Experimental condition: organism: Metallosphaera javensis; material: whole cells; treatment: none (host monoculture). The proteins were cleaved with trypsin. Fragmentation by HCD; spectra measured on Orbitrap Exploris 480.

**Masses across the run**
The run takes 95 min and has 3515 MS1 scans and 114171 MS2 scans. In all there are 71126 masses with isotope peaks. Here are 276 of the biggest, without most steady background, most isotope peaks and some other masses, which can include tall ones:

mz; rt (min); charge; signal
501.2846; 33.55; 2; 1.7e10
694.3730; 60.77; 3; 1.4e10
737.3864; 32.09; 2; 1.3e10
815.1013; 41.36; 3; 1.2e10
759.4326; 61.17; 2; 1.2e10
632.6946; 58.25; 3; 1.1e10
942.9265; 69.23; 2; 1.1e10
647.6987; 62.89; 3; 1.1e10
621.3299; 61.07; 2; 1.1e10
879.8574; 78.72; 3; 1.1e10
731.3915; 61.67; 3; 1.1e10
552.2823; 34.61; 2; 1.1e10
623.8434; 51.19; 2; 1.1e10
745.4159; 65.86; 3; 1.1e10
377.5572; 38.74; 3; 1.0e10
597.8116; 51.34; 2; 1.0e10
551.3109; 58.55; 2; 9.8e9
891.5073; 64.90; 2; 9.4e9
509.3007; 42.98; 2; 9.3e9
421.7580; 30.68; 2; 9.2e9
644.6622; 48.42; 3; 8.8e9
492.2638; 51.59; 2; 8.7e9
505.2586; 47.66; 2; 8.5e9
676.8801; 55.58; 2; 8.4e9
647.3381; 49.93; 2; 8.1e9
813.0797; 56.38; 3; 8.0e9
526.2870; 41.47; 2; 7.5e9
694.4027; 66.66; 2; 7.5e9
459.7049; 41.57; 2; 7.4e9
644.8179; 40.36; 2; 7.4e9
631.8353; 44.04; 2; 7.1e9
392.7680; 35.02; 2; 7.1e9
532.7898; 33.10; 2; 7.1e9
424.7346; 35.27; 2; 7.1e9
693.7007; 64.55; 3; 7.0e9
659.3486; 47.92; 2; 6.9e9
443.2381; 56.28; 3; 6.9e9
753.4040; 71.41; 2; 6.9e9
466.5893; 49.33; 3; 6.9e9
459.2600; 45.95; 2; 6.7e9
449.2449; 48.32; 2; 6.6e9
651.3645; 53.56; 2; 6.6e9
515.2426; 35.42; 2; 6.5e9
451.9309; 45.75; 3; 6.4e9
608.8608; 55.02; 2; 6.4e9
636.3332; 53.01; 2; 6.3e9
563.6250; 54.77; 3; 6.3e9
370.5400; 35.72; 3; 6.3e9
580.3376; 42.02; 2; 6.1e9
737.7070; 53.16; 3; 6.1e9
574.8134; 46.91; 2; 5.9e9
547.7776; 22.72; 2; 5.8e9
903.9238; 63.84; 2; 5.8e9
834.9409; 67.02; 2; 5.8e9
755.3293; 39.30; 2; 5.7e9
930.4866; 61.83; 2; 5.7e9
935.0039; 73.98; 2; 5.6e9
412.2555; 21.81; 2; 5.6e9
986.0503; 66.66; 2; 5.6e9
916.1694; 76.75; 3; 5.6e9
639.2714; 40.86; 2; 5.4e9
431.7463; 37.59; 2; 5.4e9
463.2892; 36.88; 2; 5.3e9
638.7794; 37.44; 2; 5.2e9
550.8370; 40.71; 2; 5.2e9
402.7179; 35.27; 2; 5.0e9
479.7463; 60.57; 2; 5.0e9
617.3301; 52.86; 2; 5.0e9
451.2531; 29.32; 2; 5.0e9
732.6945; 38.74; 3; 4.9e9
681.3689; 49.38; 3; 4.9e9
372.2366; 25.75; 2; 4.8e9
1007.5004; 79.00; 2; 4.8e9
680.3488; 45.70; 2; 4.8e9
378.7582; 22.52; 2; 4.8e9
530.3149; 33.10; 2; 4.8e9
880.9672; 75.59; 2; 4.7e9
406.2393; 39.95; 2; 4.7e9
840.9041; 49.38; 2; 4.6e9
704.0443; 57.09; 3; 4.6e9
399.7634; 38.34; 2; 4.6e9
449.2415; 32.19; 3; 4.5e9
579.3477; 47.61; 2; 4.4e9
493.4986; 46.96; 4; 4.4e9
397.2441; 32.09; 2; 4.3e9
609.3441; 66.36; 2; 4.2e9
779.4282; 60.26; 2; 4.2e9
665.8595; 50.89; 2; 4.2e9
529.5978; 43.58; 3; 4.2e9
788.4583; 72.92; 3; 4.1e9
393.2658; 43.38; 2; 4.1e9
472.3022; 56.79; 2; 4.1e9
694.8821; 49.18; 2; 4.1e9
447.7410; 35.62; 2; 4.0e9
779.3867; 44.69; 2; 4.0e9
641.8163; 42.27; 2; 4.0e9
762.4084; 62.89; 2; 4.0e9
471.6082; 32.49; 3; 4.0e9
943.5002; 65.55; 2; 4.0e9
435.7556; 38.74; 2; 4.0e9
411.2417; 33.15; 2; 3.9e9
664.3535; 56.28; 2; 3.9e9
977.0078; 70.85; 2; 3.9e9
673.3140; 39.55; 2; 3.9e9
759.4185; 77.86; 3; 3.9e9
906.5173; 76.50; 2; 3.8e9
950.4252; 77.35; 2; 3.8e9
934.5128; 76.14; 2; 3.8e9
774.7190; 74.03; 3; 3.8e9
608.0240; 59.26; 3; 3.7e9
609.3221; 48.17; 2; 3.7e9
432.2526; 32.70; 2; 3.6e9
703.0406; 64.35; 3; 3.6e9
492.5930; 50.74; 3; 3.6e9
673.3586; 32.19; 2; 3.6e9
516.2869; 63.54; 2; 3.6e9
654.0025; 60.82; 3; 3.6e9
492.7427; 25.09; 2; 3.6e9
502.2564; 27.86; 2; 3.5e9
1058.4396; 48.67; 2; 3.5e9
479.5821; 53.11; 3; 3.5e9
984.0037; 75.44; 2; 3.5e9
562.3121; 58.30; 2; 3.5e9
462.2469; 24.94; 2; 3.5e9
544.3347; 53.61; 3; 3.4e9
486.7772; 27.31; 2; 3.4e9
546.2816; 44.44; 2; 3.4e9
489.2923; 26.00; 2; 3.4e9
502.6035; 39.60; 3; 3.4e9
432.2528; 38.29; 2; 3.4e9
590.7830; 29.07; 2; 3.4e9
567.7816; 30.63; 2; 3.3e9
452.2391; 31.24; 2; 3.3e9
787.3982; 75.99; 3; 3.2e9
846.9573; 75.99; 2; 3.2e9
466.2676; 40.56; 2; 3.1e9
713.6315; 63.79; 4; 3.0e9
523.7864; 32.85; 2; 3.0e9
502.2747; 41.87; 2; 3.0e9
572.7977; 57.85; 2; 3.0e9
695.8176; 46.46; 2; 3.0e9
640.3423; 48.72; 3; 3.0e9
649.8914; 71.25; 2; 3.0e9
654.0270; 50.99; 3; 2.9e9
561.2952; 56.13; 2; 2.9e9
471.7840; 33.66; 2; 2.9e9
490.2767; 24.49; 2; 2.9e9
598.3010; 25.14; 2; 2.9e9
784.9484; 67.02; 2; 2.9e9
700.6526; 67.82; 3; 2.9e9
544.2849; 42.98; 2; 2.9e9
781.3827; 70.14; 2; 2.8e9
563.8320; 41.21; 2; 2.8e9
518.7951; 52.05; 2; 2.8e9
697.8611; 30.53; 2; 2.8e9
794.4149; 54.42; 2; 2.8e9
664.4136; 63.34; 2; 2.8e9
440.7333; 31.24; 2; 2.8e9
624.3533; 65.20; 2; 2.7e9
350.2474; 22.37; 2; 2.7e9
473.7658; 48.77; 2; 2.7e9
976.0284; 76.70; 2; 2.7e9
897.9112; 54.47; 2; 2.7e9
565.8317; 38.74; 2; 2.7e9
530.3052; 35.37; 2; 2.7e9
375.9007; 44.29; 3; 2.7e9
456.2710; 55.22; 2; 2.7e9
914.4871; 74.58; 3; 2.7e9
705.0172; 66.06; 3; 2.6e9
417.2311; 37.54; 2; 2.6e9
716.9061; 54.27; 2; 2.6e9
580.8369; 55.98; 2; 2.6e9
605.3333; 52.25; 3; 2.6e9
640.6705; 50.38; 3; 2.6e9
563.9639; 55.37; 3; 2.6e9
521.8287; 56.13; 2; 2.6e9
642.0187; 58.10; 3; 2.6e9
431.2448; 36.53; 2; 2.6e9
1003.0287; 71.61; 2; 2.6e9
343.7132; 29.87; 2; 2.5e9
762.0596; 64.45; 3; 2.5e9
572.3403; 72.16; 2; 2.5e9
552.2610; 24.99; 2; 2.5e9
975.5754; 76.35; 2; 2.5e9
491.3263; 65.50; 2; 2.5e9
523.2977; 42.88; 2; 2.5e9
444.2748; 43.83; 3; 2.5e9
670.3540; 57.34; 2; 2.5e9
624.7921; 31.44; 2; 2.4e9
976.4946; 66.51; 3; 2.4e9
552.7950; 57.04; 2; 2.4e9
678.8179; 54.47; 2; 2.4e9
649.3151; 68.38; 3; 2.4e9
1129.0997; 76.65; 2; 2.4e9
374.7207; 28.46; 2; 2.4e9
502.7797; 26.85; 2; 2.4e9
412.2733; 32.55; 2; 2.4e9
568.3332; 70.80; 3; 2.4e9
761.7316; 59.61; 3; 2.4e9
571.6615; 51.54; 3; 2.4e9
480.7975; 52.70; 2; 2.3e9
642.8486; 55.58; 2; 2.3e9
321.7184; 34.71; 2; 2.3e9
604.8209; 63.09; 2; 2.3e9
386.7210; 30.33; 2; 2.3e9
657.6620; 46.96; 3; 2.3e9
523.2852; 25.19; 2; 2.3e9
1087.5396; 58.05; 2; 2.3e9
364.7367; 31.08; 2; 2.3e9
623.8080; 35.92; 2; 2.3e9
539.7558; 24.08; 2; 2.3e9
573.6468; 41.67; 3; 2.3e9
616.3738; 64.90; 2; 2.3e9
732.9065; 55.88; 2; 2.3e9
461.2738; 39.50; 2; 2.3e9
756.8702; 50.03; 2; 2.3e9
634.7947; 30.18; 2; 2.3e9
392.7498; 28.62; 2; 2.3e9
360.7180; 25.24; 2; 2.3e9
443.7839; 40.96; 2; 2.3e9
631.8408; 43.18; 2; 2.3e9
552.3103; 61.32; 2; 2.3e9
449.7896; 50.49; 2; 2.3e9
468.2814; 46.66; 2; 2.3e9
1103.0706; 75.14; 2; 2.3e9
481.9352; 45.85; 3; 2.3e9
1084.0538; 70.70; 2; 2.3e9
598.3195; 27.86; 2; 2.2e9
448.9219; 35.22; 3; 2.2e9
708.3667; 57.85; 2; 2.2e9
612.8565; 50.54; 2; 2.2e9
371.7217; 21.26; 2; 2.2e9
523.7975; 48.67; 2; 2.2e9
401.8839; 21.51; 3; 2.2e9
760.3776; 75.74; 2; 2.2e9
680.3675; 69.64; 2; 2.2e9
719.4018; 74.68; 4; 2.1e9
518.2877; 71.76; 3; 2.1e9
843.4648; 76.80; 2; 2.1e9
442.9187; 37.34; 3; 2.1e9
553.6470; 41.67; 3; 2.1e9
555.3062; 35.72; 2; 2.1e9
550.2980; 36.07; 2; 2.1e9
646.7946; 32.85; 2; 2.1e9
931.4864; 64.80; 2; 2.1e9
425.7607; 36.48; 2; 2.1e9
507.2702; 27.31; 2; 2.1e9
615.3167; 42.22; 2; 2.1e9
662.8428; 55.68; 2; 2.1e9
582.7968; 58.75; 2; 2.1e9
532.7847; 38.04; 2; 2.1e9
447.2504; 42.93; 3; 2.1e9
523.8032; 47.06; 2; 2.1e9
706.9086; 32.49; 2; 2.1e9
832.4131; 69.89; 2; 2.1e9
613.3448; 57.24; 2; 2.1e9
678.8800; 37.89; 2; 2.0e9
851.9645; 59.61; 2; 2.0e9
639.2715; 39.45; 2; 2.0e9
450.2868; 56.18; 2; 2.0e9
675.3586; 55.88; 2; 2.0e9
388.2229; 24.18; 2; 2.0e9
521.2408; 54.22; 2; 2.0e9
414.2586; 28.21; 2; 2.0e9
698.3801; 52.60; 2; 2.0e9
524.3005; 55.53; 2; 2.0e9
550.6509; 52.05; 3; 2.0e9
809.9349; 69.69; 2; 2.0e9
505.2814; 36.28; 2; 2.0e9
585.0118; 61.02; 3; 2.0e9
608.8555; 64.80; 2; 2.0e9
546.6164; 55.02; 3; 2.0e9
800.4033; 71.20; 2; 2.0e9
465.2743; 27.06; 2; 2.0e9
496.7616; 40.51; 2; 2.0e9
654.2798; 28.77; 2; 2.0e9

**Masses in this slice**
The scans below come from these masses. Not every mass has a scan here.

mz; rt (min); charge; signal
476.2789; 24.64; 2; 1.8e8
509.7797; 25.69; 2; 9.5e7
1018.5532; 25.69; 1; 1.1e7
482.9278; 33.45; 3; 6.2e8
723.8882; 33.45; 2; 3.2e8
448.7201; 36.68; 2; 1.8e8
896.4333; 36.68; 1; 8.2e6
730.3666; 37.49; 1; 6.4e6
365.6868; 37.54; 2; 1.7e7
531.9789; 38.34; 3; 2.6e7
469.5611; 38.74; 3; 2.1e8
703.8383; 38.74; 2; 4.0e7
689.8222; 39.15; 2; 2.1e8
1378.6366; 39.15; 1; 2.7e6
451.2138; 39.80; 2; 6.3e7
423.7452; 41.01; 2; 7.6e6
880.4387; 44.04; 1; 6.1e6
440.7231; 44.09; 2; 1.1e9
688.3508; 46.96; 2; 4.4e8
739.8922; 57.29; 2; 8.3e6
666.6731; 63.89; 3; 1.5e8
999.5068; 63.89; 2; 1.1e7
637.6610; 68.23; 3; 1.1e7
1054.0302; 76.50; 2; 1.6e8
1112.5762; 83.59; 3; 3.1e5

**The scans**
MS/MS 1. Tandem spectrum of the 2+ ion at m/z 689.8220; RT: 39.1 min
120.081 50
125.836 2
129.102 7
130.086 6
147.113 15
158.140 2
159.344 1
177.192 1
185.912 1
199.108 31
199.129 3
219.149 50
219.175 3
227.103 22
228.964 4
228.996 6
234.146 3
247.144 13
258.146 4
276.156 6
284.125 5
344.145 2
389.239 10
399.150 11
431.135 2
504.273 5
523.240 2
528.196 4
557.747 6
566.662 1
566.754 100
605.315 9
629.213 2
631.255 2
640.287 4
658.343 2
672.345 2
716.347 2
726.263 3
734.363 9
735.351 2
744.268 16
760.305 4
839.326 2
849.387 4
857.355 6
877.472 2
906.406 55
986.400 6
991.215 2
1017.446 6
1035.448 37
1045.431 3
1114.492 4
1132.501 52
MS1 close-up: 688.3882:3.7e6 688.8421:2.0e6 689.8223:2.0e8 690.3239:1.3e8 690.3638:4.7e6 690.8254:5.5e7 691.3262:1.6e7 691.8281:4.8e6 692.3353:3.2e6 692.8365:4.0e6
Best match: VFPEGDETDLEK
Match confidence: 0.99
Marked peaks: 120.081 = immonium F | 129.102 = y1-H2O | 130.086 = y1-NH3 | 147.113 = y1 | 199.108 = int. PE-CO | 219.149 = a2 | 227.103 = int. PE | 247.144 = b2 | 258.146 = y2-H2O | 276.156 = y2 | 284.125 = int. PEG | 389.239 = y3 | 399.150 = int. PEGD | 528.196 = int. PEGDE | 557.747 = y10-H2O(2+) | 566.754 = y10(2+) | 605.315 = y5 | 640.287 = y11(2+) | 716.347 = y6-H2O | 734.363 = y6 | 849.387 = y7 | 906.406 = y8 | 1017.446 = y9-H2O | 1035.448 = y9 | 1114.492 = y10-H2O | 1132.501 = y10

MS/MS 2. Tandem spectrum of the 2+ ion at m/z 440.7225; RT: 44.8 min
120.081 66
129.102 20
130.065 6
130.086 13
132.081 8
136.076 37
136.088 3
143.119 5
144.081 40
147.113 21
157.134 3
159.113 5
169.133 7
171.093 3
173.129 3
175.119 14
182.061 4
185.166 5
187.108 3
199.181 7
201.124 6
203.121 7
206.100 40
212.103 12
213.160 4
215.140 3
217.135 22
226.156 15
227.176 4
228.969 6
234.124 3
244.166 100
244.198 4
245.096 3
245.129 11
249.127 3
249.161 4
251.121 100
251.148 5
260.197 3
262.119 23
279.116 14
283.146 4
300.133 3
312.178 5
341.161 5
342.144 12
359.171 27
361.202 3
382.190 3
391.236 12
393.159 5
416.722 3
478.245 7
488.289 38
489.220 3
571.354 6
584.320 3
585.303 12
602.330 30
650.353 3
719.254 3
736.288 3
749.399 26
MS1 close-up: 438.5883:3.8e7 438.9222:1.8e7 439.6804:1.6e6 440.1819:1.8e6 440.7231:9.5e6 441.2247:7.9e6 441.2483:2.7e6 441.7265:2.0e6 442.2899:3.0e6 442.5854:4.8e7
Best match: MFNPFPK
Match confidence: 0.99
Marked peaks: 120.081 = immonium F | 129.102 = y1-H2O | 130.086 = y1-NH3 | 147.113 = y1 | 212.103 = int. NP | 217.135 = int. PF-CO | 226.156 = y2-H2O | 234.124 = int. FN-CO | 244.166 = y2 | 245.129 = int. PF | 251.121 = a2 | 262.119 = int. FN | 279.116 = b2 | 359.171 = int. FNP | 391.236 = y3 | 393.159 = b3 | 488.289 = y4 | 585.303 = y5-NH3 | 602.330 = y5 | 749.399 = y6

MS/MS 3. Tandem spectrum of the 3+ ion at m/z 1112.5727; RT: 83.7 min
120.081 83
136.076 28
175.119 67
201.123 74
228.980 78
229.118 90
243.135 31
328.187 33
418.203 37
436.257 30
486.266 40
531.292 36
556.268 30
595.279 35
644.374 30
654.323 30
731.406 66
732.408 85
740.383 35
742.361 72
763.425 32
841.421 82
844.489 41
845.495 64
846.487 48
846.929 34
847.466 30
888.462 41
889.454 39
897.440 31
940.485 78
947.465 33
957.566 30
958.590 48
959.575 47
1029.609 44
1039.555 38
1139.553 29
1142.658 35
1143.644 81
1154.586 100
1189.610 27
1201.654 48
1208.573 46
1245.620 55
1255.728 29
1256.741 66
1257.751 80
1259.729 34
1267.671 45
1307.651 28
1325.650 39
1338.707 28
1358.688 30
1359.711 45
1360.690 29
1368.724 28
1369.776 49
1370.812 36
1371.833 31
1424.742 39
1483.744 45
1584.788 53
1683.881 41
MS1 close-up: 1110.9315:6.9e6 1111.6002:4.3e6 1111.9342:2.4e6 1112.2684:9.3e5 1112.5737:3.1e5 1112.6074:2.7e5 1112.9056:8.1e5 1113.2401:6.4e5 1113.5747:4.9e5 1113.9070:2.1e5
Best match: NVVPPGAIGPFC(cam)LESIVTDTLDVVVFEFSGR via the M+1 peak
Match confidence: 0.85
Marked peaks: 120.081 = immonium F | 175.119 = y1 | 328.187 = int. LDV | 436.257 = int. PPGAI | 595.279 = y5 | 731.406 = b8-NH3 | 732.408 = b8-NH3 iso1 | 742.361 = y6 | 841.421 = y7 | 940.485 = y8 | 1039.555 = y9 | 1154.586 = y10 | 1208.573 = y21-NH3(2+) | 1267.671 = y11 | 1368.724 = y12 | 1483.744 = y13 | 1584.788 = y14 | 1683.881 = y15

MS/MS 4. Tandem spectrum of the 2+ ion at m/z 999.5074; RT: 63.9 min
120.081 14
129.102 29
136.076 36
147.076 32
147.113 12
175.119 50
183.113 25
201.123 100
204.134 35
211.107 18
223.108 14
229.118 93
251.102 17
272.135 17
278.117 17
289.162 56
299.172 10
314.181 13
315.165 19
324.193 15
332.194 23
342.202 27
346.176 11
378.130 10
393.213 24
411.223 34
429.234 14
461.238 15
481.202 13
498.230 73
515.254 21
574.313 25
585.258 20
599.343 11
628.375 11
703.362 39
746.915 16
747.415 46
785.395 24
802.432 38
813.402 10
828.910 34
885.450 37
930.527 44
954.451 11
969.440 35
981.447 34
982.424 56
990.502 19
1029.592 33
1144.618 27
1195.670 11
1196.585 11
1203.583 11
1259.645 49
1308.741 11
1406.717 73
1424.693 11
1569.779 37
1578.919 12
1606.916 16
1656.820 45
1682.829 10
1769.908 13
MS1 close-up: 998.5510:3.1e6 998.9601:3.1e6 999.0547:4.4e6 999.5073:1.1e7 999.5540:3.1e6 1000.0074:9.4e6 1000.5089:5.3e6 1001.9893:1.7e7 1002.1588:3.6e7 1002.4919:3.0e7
Best match: EVLSYFDDVKVELEQGK
Match confidence: 0.99
Marked peaks: 120.081 = immonium F | 129.102 = y1-H2O | 136.076 = immonium Y | 147.113 = y1 | 201.123 = a2 | 204.134 = y2 | 211.107 = b2-H2O | 223.108 = int. SY-CO | 229.118 = b2 | 251.102 = int. SY | 314.181 = y3-H2O | 315.165 = y3-NH3 | 324.193 = b3-H2O | 332.194 = y3 | 342.202 = b3 | 378.130 = int. FDD | 411.223 = b4-H2O | 429.234 = b4 | 461.238 = y4 | 574.313 = y5 | 703.362 = y6 | 785.395 = y13(2+) | 802.432 = y7 | 828.910 = y14(2+) | 885.450 = y15(2+) | 930.527 = y8 | 990.502 = prec-H2O(2+) | 1029.592 = y9 | 1144.618 = y10 | 1196.585 = b10 | 1259.645 = y11 | 1406.717 = y12 | 1424.693 = b12 | 1569.779 = y13 | 1656.820 = y14 | 1769.908 = y15

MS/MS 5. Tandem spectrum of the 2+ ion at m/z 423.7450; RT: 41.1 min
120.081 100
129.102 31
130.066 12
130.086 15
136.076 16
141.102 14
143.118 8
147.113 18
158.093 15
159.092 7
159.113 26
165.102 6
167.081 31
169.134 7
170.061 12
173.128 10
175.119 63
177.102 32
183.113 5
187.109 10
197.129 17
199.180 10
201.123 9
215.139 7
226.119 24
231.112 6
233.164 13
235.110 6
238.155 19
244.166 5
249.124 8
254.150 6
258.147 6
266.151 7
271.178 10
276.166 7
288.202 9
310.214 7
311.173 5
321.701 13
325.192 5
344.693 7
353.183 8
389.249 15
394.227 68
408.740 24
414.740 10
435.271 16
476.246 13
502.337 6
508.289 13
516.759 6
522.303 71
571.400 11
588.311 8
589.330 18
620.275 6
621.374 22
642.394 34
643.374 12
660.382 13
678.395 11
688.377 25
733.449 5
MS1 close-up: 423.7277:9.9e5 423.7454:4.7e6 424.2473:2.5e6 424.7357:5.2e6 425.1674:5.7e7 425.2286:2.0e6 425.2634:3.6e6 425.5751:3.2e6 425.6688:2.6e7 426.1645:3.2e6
Best match: WTGLTIR
Match confidence: 0.70
Marked peaks: 158.093 = y1-NH3 | 159.092 = immonium W | 175.119 = y1 | 271.178 = y2-NH3 | 288.202 = y2 | 321.701 = y6-H2O(2+) | 389.249 = y3 | 414.740 = prec-H2O(2+) | 502.337 = y4 | 642.394 = y6-H2O | 643.374 = y6-NH3

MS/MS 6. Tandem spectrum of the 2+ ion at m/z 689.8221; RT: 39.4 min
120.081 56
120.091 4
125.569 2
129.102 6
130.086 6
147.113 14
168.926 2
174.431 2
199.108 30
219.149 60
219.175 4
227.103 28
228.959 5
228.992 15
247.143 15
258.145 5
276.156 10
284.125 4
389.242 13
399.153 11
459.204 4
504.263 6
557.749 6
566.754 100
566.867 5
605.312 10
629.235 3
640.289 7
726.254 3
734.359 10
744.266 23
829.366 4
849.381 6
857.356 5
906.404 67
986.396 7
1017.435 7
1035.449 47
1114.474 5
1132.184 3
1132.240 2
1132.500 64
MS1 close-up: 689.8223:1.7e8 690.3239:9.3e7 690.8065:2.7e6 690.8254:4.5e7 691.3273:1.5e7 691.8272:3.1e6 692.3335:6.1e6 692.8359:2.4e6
The same precursor as scan 1 and at about the same time. The peaks in common include scan 1's y5, y6, y7, y8, y9, y10, y10(2+) and y11(2+).
Best match: VFPEGDETDLEK
Match confidence: 0.99
Marked peaks: 120.081 = immonium F | 129.102 = y1-H2O | 130.086 = y1-NH3 | 147.113 = y1 | 199.108 = int. PE-CO | 219.149 = a2 | 227.103 = int. PE | 247.143 = b2 | 258.145 = y2-H2O | 276.156 = y2 | 284.125 = int. PEG | 389.242 = y3 | 399.153 = int. PEGD | 504.263 = y4 | 557.749 = y10-H2O(2+) | 566.754 = y10(2+) | 605.312 = y5 | 640.289 = y11(2+) | 734.359 = y6 | 849.381 = y7 | 857.356 = b8-H2O | 906.404 = y8 | 1017.435 = y9-H2O | 1035.449 = y9 | 1114.474 = y10-H2O | 1132.500 = y10

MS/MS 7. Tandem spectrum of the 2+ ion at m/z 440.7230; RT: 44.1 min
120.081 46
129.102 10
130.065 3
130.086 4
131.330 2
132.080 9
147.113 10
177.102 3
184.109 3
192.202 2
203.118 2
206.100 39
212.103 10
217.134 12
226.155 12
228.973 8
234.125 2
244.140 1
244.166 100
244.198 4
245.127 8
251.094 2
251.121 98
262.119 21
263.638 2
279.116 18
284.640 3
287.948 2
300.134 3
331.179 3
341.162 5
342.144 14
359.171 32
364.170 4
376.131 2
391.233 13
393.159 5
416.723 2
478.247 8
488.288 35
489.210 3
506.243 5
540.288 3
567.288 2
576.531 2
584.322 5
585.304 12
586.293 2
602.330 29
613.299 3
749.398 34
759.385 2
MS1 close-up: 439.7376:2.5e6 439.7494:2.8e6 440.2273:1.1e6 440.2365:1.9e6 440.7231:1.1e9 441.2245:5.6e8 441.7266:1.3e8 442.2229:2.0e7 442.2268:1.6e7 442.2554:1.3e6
Same precursor as scan 2. The peaks in common include scan 2's b2, b3, y1, y2, y3, y4, y5 and y6.
Best match: MFNPFPK
Match confidence: 0.99
Marked peaks: 120.081 = immonium F | 129.102 = y1-H2O | 130.086 = y1-NH3 | 147.113 = y1 | 184.109 = int. NP-CO | 212.103 = int. NP | 217.134 = int. PF-CO | 226.155 = y2-H2O | 234.125 = int. FN-CO | 244.166 = y2 | 245.127 = int. PF | 251.121 = a2 | 262.119 = int. FN | 279.116 = b2 | 359.171 = int. FNP | 376.131 = b3-NH3 | 391.233 = y3 | 393.159 = b3 | 488.288 = y4 | 506.243 = int. FNPF | 585.304 = y5-NH3 | 602.330 = y5 | 749.398 = y6

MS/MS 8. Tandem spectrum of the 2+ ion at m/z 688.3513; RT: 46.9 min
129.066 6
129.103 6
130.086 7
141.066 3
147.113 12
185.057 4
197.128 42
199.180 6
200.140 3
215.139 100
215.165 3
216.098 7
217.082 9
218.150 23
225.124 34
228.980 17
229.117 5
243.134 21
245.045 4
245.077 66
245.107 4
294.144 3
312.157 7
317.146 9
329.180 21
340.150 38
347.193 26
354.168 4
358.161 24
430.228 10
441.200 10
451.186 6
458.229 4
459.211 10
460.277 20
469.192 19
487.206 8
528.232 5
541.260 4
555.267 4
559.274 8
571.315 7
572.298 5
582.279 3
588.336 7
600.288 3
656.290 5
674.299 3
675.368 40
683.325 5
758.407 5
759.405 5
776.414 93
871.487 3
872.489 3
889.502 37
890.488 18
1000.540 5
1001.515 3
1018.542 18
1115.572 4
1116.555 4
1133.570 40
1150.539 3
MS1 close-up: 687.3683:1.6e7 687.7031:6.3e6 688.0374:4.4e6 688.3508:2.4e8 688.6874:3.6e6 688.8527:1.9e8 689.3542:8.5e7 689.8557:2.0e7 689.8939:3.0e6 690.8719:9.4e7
Best match: no peptide assigned

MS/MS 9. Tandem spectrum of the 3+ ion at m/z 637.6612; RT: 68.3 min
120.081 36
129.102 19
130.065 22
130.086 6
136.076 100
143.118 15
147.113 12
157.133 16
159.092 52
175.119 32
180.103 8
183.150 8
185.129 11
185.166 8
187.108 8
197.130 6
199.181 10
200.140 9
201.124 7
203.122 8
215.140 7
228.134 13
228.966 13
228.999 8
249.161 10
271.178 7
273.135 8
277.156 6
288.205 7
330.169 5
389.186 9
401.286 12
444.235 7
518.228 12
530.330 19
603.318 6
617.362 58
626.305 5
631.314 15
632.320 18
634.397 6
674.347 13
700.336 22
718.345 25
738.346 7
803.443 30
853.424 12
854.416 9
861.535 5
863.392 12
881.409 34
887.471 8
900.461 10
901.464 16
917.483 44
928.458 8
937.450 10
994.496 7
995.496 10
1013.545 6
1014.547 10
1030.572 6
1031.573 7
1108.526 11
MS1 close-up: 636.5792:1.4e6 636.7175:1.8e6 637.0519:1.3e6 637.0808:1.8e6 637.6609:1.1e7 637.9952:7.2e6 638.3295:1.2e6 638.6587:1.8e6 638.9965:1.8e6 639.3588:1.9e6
Best match: no peptide assigned

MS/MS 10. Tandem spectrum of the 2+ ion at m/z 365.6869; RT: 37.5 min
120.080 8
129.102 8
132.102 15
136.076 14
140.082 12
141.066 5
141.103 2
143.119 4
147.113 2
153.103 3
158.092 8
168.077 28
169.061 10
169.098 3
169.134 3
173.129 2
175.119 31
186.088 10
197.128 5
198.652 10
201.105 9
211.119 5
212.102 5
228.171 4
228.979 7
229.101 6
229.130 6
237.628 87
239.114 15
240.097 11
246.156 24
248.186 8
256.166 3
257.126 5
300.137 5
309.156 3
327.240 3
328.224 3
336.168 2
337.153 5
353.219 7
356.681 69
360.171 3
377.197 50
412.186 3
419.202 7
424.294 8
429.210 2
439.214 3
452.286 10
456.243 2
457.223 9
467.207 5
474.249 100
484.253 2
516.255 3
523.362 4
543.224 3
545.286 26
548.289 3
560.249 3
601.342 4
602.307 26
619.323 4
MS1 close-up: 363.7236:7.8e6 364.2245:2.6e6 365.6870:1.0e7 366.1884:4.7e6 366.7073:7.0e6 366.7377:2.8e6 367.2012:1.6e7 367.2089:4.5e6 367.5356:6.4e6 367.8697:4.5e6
Best match: QGAPMAR
Match confidence: 0.99
Marked peaks: 141.103 = int. AP-CO | 158.092 = a2 | 168.077 = b2-H2O | 169.061 = b2-NH3 | 169.098 = int. AP | 175.119 = y1 | 186.088 = b2 | 201.105 = int. PM-CO | 229.101 = int. PM | 229.130 = a3 | 237.628 = y4(2+) | 239.114 = b3-H2O | 240.097 = b3-NH3 | 246.156 = y2 | 257.126 = b3 | 300.137 = int. APM | 336.168 = b4-H2O | 337.153 = b4-NH3 | 356.681 = prec-H2O(2+) | 360.171 = y3-NH3 | 377.197 = y3 | 457.223 = y4-NH3 | 467.207 = b5-H2O | 474.249 = y4 | 545.286 = y5 | 602.307 = y6

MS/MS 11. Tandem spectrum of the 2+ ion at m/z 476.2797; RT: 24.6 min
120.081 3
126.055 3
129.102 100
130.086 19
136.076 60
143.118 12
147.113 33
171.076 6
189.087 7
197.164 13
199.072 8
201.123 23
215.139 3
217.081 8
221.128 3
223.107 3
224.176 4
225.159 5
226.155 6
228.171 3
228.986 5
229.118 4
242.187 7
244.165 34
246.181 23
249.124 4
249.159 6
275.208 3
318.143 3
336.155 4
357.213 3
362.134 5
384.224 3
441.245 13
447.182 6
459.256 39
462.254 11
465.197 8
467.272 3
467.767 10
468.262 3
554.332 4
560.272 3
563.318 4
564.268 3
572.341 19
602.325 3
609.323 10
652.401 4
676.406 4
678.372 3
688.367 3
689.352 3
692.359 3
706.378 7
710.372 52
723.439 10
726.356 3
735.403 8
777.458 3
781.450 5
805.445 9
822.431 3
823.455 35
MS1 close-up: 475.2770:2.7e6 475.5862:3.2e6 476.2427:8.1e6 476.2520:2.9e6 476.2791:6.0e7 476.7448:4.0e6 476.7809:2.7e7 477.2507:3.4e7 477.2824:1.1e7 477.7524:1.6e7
Best match: KLTFSEVK
Match confidence: 0.99
Marked peaks: 120.081 = immonium F | 129.102 = y1-H2O | 130.086 = y1-NH3 | 147.113 = y1 | 224.176 = b2-H2O | 225.159 = b2-NH3 | 228.171 = y2-H2O | 242.187 = b2 | 246.181 = y2 | 318.143 = int. TFS-H2O | 336.155 = int. TFS | 357.213 = y3-H2O | 462.254 = y4 | 465.197 = int. TFSE | 467.272 = prec-H2O(2+) | 467.767 = prec-NH3(2+) | 609.323 = y5 | 688.367 = b6-H2O | 689.352 = b6-NH3 | 692.359 = y6-H2O | 706.378 = b6 | 710.372 = y6 | 805.445 = b7 | 823.455 = y7
Probably mixed in: ESYLGGTPK, 2+, precursor 476.24. Ions: 217.081 = b2 | 244.165 = y2 | 459.256 = y5 | 572.341 = y6 | 735.403 = y7 | 822.431 = y8

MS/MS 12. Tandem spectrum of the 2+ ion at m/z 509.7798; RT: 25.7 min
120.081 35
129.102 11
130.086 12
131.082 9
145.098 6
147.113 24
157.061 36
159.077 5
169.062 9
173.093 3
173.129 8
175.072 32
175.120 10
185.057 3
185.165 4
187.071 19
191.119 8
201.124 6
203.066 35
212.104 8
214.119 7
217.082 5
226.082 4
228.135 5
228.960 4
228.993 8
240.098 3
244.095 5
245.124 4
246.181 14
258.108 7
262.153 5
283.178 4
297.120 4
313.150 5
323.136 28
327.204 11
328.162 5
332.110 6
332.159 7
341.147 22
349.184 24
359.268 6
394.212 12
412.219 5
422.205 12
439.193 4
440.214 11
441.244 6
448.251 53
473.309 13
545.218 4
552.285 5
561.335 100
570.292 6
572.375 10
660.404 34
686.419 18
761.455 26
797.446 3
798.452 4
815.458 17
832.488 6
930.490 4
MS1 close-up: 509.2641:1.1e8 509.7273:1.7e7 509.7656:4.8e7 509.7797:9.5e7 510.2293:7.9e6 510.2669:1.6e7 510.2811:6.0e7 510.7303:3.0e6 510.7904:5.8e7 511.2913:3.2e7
Best match: EGATVIVSSR
Match confidence: 0.99
Marked peaks: 145.098 = int. AT-CO | 157.061 = int. SS-H2O | 159.077 = a2 | 169.062 = b2-H2O | 173.093 = int. AT | 173.129 = int. TV-CO | 175.072 = int. SS | 175.120 = y1 | 187.071 = b2 | 201.124 = int. TV | 240.098 = b3-H2O | 245.124 = y2-NH3 | 258.108 = b3 | 262.153 = y2 | 332.159 = y3-NH3 | 341.147 = b4-H2O | 349.184 = y3 | 440.214 = b5-H2O | 448.251 = y4 | 561.335 = y5 | 660.404 = y6 | 761.455 = y7 | 815.458 = y8-NH3 | 832.488 = y8

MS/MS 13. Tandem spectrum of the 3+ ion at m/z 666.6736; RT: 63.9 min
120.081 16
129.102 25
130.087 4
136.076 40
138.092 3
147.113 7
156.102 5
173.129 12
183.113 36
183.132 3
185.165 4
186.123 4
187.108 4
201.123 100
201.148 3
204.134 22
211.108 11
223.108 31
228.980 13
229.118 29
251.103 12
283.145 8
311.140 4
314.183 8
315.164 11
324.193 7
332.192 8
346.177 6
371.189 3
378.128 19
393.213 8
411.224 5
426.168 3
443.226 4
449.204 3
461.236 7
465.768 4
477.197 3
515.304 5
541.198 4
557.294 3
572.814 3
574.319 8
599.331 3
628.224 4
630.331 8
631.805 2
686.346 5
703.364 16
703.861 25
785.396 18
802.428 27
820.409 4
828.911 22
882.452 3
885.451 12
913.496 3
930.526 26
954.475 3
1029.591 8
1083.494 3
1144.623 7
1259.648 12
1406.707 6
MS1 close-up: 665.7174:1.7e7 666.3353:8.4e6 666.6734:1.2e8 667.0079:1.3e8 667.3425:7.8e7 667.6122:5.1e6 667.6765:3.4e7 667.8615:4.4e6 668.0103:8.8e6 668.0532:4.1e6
Same neutral mass as scan 4, at another charge and at about the same time. Shared peaks include that scan's y8, y9, y10, y11, y12, y13(2+), y14(2+) and y15(2+).
Best match: EVLSYFDDVKVELEQGK
Match confidence: 0.99
Marked peaks: 120.081 = immonium F | 129.102 = y1-H2O | 130.087 = y1-NH3 | 136.076 = immonium Y | 147.113 = y1 | 186.123 = y2-H2O | 187.108 = y2-NH3 | 201.123 = a2 | 204.134 = y2 | 211.108 = b2-H2O | 223.108 = int. SY-CO | 229.118 = b2 | 251.103 = int. SY | 283.145 = int. YF-CO | 311.140 = int. YF | 314.183 = y3-H2O | 315.164 = y3-NH3 | 324.193 = b3-H2O | 332.192 = y3 | 378.128 = int. FDD | 411.224 = b4-H2O | 426.168 = int. YFD | 443.226 = y4-H2O | 461.236 = y4 | 465.768 = y8(2+) | 477.197 = int. FDDV | 515.304 = y9(2+) | 557.294 = y5-NH3 | 572.814 = y10(2+) | 574.319 = y5 | 630.331 = y11(2+) | 703.364 = y6 | 703.861 = y12(2+) | 785.396 = y13(2+) | 802.428 = y7 | 828.911 = y14(2+) | 885.451 = y15(2+) | 913.496 = y8-NH3 | 930.526 = y8 | 1029.591 = y9 | 1144.623 = y10 | 1259.648 = y11 | 1406.707 = y12

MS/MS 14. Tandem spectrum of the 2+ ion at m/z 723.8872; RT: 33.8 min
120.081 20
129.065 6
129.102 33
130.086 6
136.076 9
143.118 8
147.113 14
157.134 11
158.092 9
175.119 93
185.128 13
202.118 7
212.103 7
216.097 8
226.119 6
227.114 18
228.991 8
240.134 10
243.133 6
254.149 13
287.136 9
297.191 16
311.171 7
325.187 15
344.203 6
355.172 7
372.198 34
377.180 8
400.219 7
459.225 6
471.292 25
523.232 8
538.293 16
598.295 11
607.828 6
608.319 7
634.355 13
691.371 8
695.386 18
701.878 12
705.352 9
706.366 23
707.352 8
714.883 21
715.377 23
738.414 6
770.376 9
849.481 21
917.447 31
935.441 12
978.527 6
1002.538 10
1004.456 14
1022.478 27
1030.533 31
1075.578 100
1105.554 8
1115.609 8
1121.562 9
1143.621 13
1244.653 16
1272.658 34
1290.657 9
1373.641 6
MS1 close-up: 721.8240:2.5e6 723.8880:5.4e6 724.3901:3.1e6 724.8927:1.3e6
Best match: GASRPEATFIIER
Match confidence: 0.99
Marked peaks: 120.081 = immonium F | 129.065 = b2 | 158.092 = y1-NH3 | 175.119 = y1 | 216.097 = b3 | 243.133 = int. IE | 287.136 = y2-NH3 | 344.203 = a4 | 355.172 = b4-NH3 | 372.198 = b4 | 377.180 = b8-NH3(2+) | 400.219 = y3-NH3 | 459.225 = b9(2+) | 538.293 = y9(2+) | 598.295 = b6 | 607.828 = y10-NH3(2+) | 695.386 = y12(2+) | 714.883 = prec-H2O(2+) | 715.377 = prec-NH3(2+) | 770.376 = b8 | 849.481 = y7 | 917.447 = b9 | 978.527 = y8 | 1002.538 = a10 | 1030.533 = b10 | 1075.578 = y9 | 1143.621 = b11 | 1272.658 = b12

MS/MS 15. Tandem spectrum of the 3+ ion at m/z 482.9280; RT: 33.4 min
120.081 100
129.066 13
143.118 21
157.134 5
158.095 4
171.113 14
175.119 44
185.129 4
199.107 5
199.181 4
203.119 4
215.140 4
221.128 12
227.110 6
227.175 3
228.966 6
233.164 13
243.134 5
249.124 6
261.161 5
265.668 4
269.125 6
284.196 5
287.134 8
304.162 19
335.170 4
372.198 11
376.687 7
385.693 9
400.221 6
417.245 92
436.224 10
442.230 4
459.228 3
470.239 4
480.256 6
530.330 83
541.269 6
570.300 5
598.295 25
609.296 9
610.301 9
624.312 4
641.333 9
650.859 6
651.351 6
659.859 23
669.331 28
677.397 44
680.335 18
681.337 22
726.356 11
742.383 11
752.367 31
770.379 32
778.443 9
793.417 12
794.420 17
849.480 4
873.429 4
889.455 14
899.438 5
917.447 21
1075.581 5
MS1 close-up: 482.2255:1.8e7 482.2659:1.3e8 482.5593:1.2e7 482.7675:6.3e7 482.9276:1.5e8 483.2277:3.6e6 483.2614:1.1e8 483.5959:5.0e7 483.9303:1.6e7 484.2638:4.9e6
Same neutral mass as scan 14, in a different charge state and at about the same time. Shared peaks include scan 14's b4, b6, b8, b9, b9(2+), y1, y7 and y9.
Best match: GASRPEATFIIER
Match confidence: 0.99
Marked peaks: 120.081 = immonium F | 129.066 = b2 | 158.095 = y1-NH3 | 175.119 = y1 | 199.181 = int. II-CO | 215.140 = int. IE-CO | 221.128 = int. TF-CO | 227.175 = int. II | 233.164 = int. FI-CO | 243.134 = int. IE | 249.124 = int. TF | 261.161 = int. FI | 265.668 = y4(2+) | 287.134 = y2-NH3 | 304.162 = y2 | 335.170 = b7(2+) | 372.198 = b4 | 376.687 = b8-H2O(2+) | 385.693 = b8(2+) | 400.221 = y3-NH3 | 417.245 = y3 | 459.228 = b9(2+) | 470.239 = int. SRPE | 530.330 = y4 | 570.300 = a6 | 598.295 = b6 | 641.333 = a7 | 650.859 = y11-H2O(2+) | 651.351 = y11-NH3(2+) | 659.859 = y11(2+) | 669.331 = b7 | 677.397 = y5 | 742.383 = a8 | 752.367 = b8-H2O | 770.379 = b8 | 778.443 = y6 | 849.480 = y7 | 889.455 = a9 | 899.438 = b9-H2O | 917.447 = b9 | 1075.581 = y9
Probably mixed in: AVIAESFAR, 2+, precursor 482.27. Ions: 171.113 = b2 | 284.196 = b3 | 480.256 = y4 | 609.296 = y5 | 680.335 = y6 | 793.417 = y7

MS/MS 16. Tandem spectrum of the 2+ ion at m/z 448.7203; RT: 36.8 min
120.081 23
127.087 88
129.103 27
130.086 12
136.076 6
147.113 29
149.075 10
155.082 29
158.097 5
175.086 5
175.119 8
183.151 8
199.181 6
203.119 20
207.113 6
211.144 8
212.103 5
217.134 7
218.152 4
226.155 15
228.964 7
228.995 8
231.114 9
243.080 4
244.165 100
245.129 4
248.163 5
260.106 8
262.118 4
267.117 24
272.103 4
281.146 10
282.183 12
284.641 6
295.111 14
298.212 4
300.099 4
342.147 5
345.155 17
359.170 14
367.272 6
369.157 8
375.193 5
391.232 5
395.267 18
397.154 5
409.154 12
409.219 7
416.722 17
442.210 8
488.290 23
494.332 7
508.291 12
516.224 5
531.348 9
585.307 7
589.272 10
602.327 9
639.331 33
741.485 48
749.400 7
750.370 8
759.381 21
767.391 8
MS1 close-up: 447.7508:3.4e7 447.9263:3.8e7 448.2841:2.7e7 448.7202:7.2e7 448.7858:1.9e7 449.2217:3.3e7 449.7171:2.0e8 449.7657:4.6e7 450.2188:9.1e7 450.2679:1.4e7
Relative to scan 7, this peptide measures about 15.99 Da heavier. Shared peaks include that scan's y1, y2, y3, y4, y5 and y6. Shifted by that mass: that scan's b2 to 295.111, b3 to 409.154.
Best match: M(ox)FNPFPK
Match confidence: 0.99
Marked peaks: 120.081 = immonium F | 129.103 = y1-H2O | 130.086 = y1-NH3 | 147.113 = y1 | 226.155 = y2-H2O | 231.114 = b2-CH4SO | 244.165 = y2 | 267.117 = a2 | 295.111 = b2 | 345.155 = b3-CH4SO | 359.170 = int. FNP | 391.232 = y3 | 409.154 = b3 | 416.722 = prec-CH4SO(2+) | 442.210 = b4-CH4SO | 488.290 = y4 | 585.307 = y5-NH3 | 589.272 = b5-CH4SO | 602.327 = y5 | 749.400 = y6
Probably mixed in: MQMVSFR, 2+, precursor 449.72. Ions: 175.119 = y1 | 260.106 = b2 | 409.219 = y3 | 508.291 = y4 | 639.331 = y5 | 767.391 = y6

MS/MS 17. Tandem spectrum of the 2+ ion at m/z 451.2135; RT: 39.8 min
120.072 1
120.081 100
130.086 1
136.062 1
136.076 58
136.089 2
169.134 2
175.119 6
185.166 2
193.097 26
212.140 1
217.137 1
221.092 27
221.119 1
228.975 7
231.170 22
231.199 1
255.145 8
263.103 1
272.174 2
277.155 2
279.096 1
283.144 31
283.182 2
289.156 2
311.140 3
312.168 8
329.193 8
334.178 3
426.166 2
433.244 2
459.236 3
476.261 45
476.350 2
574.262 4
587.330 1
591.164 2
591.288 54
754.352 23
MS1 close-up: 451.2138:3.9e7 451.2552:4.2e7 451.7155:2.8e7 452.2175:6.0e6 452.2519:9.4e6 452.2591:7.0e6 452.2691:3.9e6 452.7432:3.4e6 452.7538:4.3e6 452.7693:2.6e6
Best match: FYDFGPR
Match confidence: 0.99
Marked peaks: 120.081 = immonium F | 136.076 = immonium Y | 175.119 = y1 | 255.145 = y2-NH3 | 263.103 = int. DF | 272.174 = y2 | 279.096 = int. YD | 283.144 = a2 | 311.140 = b2 | 312.168 = y3-NH3 | 329.193 = y3 | 426.166 = b3 | 459.236 = y4-NH3 | 476.261 = y4 | 574.262 = y5-NH3 | 591.288 = y5 | 754.352 = y6

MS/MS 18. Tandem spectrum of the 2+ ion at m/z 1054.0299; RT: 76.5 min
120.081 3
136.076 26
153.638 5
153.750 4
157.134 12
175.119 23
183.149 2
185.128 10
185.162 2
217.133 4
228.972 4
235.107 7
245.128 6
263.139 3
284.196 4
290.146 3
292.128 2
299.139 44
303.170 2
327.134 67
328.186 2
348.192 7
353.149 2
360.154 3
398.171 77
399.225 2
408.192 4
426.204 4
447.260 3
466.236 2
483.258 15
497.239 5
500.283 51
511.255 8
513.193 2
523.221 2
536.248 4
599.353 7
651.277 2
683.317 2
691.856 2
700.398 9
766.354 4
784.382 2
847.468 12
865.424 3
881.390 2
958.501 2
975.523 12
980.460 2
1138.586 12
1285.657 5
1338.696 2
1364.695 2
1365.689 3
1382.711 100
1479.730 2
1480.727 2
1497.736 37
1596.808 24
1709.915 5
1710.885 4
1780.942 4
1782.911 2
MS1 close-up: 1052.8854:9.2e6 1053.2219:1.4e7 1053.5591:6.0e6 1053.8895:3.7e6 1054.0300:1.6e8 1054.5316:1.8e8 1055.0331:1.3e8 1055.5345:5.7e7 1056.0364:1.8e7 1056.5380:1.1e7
Best match: YYAIVDPFYQFTVPIDR
Match confidence: 0.99
Marked peaks: 120.081 = immonium F | 136.076 = immonium Y | 157.134 = int. AI-CO | 175.119 = y1 | 185.128 = int. AI | 217.133 = int. PF-CO | 235.107 = int. YA | 245.128 = int. PF | 284.196 = int. AIV | 290.146 = y2 | 292.128 = int. YQ | 299.139 = a2 | 327.134 = b2 | 328.186 = int. IVD | 348.192 = int. YAI | 360.154 = int. DPF | 398.171 = b3 | 399.225 = int. AIVD | 408.192 = int. PFY | 447.260 = int. YAIV | 483.258 = y4-NH3 | 500.283 = y4 | 511.255 = b4 | 523.221 = int. DPFY | 536.248 = int. PFYQ | 599.353 = y5 | 683.317 = int. PFYQF | 691.856 = y11(2+) | 700.398 = y6 | 847.468 = y7 | 958.501 = y8-NH3 | 975.523 = y8 | 1138.586 = y9 | 1285.657 = y10 | 1364.695 = y11-H2O | 1365.689 = y11-NH3 | 1382.711 = y11 | 1479.730 = y12-H2O | 1480.727 = y12-H2O iso1 | 1497.736 = y12 | 1596.808 = y13 | 1780.942 = y15

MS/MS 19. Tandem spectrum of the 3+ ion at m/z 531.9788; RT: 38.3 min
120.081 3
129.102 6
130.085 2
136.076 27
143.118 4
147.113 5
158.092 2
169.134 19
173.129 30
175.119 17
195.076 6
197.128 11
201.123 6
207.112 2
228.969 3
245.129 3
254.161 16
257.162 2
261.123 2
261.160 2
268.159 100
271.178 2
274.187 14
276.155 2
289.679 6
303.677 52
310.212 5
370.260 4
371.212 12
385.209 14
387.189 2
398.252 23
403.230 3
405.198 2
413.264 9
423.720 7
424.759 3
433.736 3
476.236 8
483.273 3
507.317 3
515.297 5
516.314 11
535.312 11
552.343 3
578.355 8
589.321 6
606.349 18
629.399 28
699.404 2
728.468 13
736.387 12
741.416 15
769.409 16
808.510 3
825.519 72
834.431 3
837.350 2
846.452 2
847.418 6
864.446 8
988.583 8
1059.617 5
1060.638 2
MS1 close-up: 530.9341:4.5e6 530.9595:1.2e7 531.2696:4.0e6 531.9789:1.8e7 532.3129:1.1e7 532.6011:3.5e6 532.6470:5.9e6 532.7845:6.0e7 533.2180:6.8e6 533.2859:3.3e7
Best match: RGALHAYPVLLEVR
Match confidence: 0.99
Marked peaks: 136.076 = immonium Y | 158.092 = y1-NH3 | 169.134 = int. PV-CO | 175.119 = y1 | 197.128 = int. PV | 257.162 = y2-NH3 | 261.123 = int. YP | 268.159 = b5(2+) | 274.187 = y2 | 303.677 = b6(2+) | 310.212 = int. PVL | 385.209 = b7(2+) | 398.252 = b4 | 403.230 = y3 | 413.264 = y7(2+) | 433.736 = b8(2+) | 483.273 = b9(2+) | 507.317 = a5 | 516.314 = y4 | 535.312 = b5 | 552.343 = int. PVLLE | 578.355 = a6 | 589.321 = b6-NH3 | 606.349 = b6 | 629.399 = y5 | 728.468 = y6 | 741.416 = a7 | 769.409 = b7 | 825.519 = y7 | 988.583 = y8 | 1059.617 = y9
Probably mixed in: SLQFIAEEK, 2+, precursor 532.78. Ions: 147.113 = y1 | 201.123 = b2 | 276.155 = y2 | 405.198 = y3 | 476.236 = y4 | 736.387 = y6 | 864.446 = y7

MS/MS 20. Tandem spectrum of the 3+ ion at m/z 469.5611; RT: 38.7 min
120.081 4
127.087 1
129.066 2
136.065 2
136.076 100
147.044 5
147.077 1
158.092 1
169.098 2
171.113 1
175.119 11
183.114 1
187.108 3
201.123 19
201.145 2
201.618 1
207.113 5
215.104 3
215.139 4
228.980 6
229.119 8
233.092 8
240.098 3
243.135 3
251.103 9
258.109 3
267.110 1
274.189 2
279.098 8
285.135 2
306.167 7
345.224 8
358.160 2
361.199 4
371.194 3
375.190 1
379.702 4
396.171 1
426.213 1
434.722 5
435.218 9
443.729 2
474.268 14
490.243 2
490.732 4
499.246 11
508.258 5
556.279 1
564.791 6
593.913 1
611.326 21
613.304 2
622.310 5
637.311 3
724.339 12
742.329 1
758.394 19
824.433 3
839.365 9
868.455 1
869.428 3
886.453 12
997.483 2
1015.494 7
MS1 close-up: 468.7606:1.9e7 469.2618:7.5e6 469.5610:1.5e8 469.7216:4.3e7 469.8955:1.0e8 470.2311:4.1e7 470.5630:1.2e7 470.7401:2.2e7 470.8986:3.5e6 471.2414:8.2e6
Best match: YDLEQFHEAVR
Match confidence: 0.99
Marked peaks: 120.081 = immonium F | 136.076 = immonium Y | 158.092 = y1-NH3 | 171.113 = int. AV | 175.119 = y1 | 201.123 = int. DL-CO | 215.139 = int. LE-CO | 229.119 = int. DL | 240.098 = int. EQ-H2O | 243.135 = int. LE | 251.103 = a2 | 258.109 = int. EQ | 267.110 = int. HE | 274.189 = y2 | 279.098 = b2 | 285.135 = int. FH | 306.167 = y5(2+) | 345.224 = y3 | 358.160 = int. DLE | 371.194 = int. LEQ | 379.702 = y6(2+) | 434.722 = y7-H2O(2+) | 435.218 = y7-NH3(2+) | 443.729 = y7(2+) | 474.268 = y4 | 499.246 = y8-H2O(2+) | 508.258 = y8(2+) | 556.279 = y9-NH3(2+) | 564.791 = y9(2+) | 611.326 = y5 | 613.304 = y10-H2O(2+) | 622.310 = y10(2+) | 758.394 = y6 | 869.428 = y7-NH3 | 886.453 = y7 | 997.483 = y8-H2O | 1015.494 = y8

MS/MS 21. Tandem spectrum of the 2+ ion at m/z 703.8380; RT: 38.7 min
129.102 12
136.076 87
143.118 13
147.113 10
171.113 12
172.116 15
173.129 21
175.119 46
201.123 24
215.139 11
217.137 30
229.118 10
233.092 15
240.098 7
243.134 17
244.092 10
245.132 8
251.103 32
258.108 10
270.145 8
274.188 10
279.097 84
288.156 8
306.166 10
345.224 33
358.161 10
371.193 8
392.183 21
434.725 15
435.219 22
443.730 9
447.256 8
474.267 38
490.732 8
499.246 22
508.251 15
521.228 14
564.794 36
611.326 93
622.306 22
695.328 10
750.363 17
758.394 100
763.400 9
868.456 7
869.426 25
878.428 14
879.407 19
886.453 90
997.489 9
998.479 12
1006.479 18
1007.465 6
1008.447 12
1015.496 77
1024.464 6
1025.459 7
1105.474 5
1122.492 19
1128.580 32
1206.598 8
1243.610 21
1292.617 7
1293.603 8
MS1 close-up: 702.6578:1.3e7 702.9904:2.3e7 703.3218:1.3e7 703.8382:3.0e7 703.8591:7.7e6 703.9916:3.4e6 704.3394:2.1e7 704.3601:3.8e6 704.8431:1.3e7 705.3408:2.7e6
The same neutral mass as scan 20, in a different charge state and at about the same time. Recurring here: scan 20's y5(2+), y6, y7, y7(2+), y8, y8(2+), y9(2+) and y10(2+).
Best match: YDLEQFHEAVR
Match confidence: 0.99
Marked peaks: 136.076 = immonium Y | 143.118 = int. AV-CO | 171.113 = int. AV | 175.119 = y1 | 201.123 = int. DL-CO | 215.139 = int. LE-CO | 229.118 = int. DL | 240.098 = int. EQ-H2O | 243.134 = int. LE | 251.103 = a2 | 258.108 = int. EQ | 274.188 = y2 | 279.097 = b2 | 306.166 = y5(2+) | 345.224 = y3 | 358.161 = int. DLE | 371.193 = int. LEQ | 392.183 = b3 | 434.725 = y7-H2O(2+) | 435.219 = y7-NH3(2+) | 443.730 = y7(2+) | 474.267 = y4 | 499.246 = y8-H2O(2+) | 508.251 = y8(2+) | 521.228 = b4 | 564.794 = y9(2+) | 611.326 = y5 | 622.306 = y10(2+) | 695.328 = prec-NH3(2+) | 758.394 = y6 | 869.426 = y7-NH3 | 886.453 = y7 | 997.489 = y8-H2O | 1015.496 = y8 | 1128.580 = y9 | 1243.610 = y10

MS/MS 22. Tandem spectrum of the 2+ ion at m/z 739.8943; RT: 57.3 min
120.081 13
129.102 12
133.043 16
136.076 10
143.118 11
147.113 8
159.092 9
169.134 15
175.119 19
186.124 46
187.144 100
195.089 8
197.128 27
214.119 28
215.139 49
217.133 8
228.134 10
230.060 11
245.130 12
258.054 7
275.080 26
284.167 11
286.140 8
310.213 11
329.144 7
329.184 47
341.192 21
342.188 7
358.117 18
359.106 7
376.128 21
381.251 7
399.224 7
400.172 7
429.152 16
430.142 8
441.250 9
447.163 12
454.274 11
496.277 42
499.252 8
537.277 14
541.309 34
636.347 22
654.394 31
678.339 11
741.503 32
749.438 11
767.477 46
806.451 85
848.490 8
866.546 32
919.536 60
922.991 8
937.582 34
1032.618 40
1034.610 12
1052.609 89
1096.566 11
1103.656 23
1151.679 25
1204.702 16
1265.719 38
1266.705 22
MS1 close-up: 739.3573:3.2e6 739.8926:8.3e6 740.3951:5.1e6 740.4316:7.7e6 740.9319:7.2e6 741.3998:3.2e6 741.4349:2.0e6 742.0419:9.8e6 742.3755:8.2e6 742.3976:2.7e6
Best match: unassigned

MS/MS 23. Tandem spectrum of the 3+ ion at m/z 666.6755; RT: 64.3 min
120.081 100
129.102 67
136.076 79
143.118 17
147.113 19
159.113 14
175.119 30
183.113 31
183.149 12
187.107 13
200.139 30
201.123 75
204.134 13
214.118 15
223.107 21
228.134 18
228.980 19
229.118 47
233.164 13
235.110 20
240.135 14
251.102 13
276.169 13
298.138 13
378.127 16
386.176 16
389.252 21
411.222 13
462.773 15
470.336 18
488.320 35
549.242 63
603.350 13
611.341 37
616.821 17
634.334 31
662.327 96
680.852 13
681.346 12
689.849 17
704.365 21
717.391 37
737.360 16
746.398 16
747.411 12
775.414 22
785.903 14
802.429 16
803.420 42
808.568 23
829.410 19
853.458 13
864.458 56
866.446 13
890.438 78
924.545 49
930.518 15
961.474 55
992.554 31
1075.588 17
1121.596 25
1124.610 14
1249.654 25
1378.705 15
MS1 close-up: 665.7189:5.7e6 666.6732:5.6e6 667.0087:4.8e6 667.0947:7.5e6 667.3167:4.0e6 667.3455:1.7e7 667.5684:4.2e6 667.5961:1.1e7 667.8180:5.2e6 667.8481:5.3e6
Same neutral mass as scan 4, at another charge and at about the same time. Shared peaks include scan 4's b2, y1, y2, y7 and y8.
Best match: EVLSYFDDVKVELEQGK
Match confidence: 0.90
Marked peaks: 120.081 = immonium F | 129.102 = y1-H2O | 136.076 = immonium Y | 147.113 = y1 | 187.107 = y2-NH3 | 201.123 = a2 | 204.134 = y2 | 229.118 = b2 | 378.127 = int. FDD | 411.222 = b4-H2O | 802.429 = y7 | 930.518 = y8

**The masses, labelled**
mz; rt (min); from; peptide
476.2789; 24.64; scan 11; KLTFSEVK
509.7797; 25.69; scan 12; EGATVIVSSR
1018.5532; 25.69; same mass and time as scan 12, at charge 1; EGATVIVSSR
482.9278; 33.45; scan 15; GASRPEATFIIER
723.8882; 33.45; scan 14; GASRPEATFIIER
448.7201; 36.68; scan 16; M(ox)FNPFPK
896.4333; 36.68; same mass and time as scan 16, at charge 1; M(ox)FNPFPK
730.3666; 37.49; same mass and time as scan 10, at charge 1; QGAPMAR
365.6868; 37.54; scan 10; QGAPMAR
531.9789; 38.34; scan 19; RGALHAYPVLLEVR
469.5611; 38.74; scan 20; YDLEQFHEAVR
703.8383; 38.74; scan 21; YDLEQFHEAVR
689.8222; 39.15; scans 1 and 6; VFPEGDETDLEK
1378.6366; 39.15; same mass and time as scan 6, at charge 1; VFPEGDETDLEK
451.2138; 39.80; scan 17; FYDFGPR
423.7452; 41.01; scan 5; WTGLTIR (uncertain)
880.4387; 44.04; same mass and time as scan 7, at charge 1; MFNPFPK
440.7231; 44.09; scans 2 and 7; MFNPFPK
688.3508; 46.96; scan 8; unknown
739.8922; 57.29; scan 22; unknown
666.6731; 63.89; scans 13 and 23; EVLSYFDDVKVELEQGK
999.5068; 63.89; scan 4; EVLSYFDDVKVELEQGK
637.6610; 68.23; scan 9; unknown
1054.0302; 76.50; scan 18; YYAIVDPFYQFTVPIDR
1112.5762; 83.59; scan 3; NVVPPGAIGPFC(cam)LESIVTDTLDVVVFEFSGR via the M+1 peak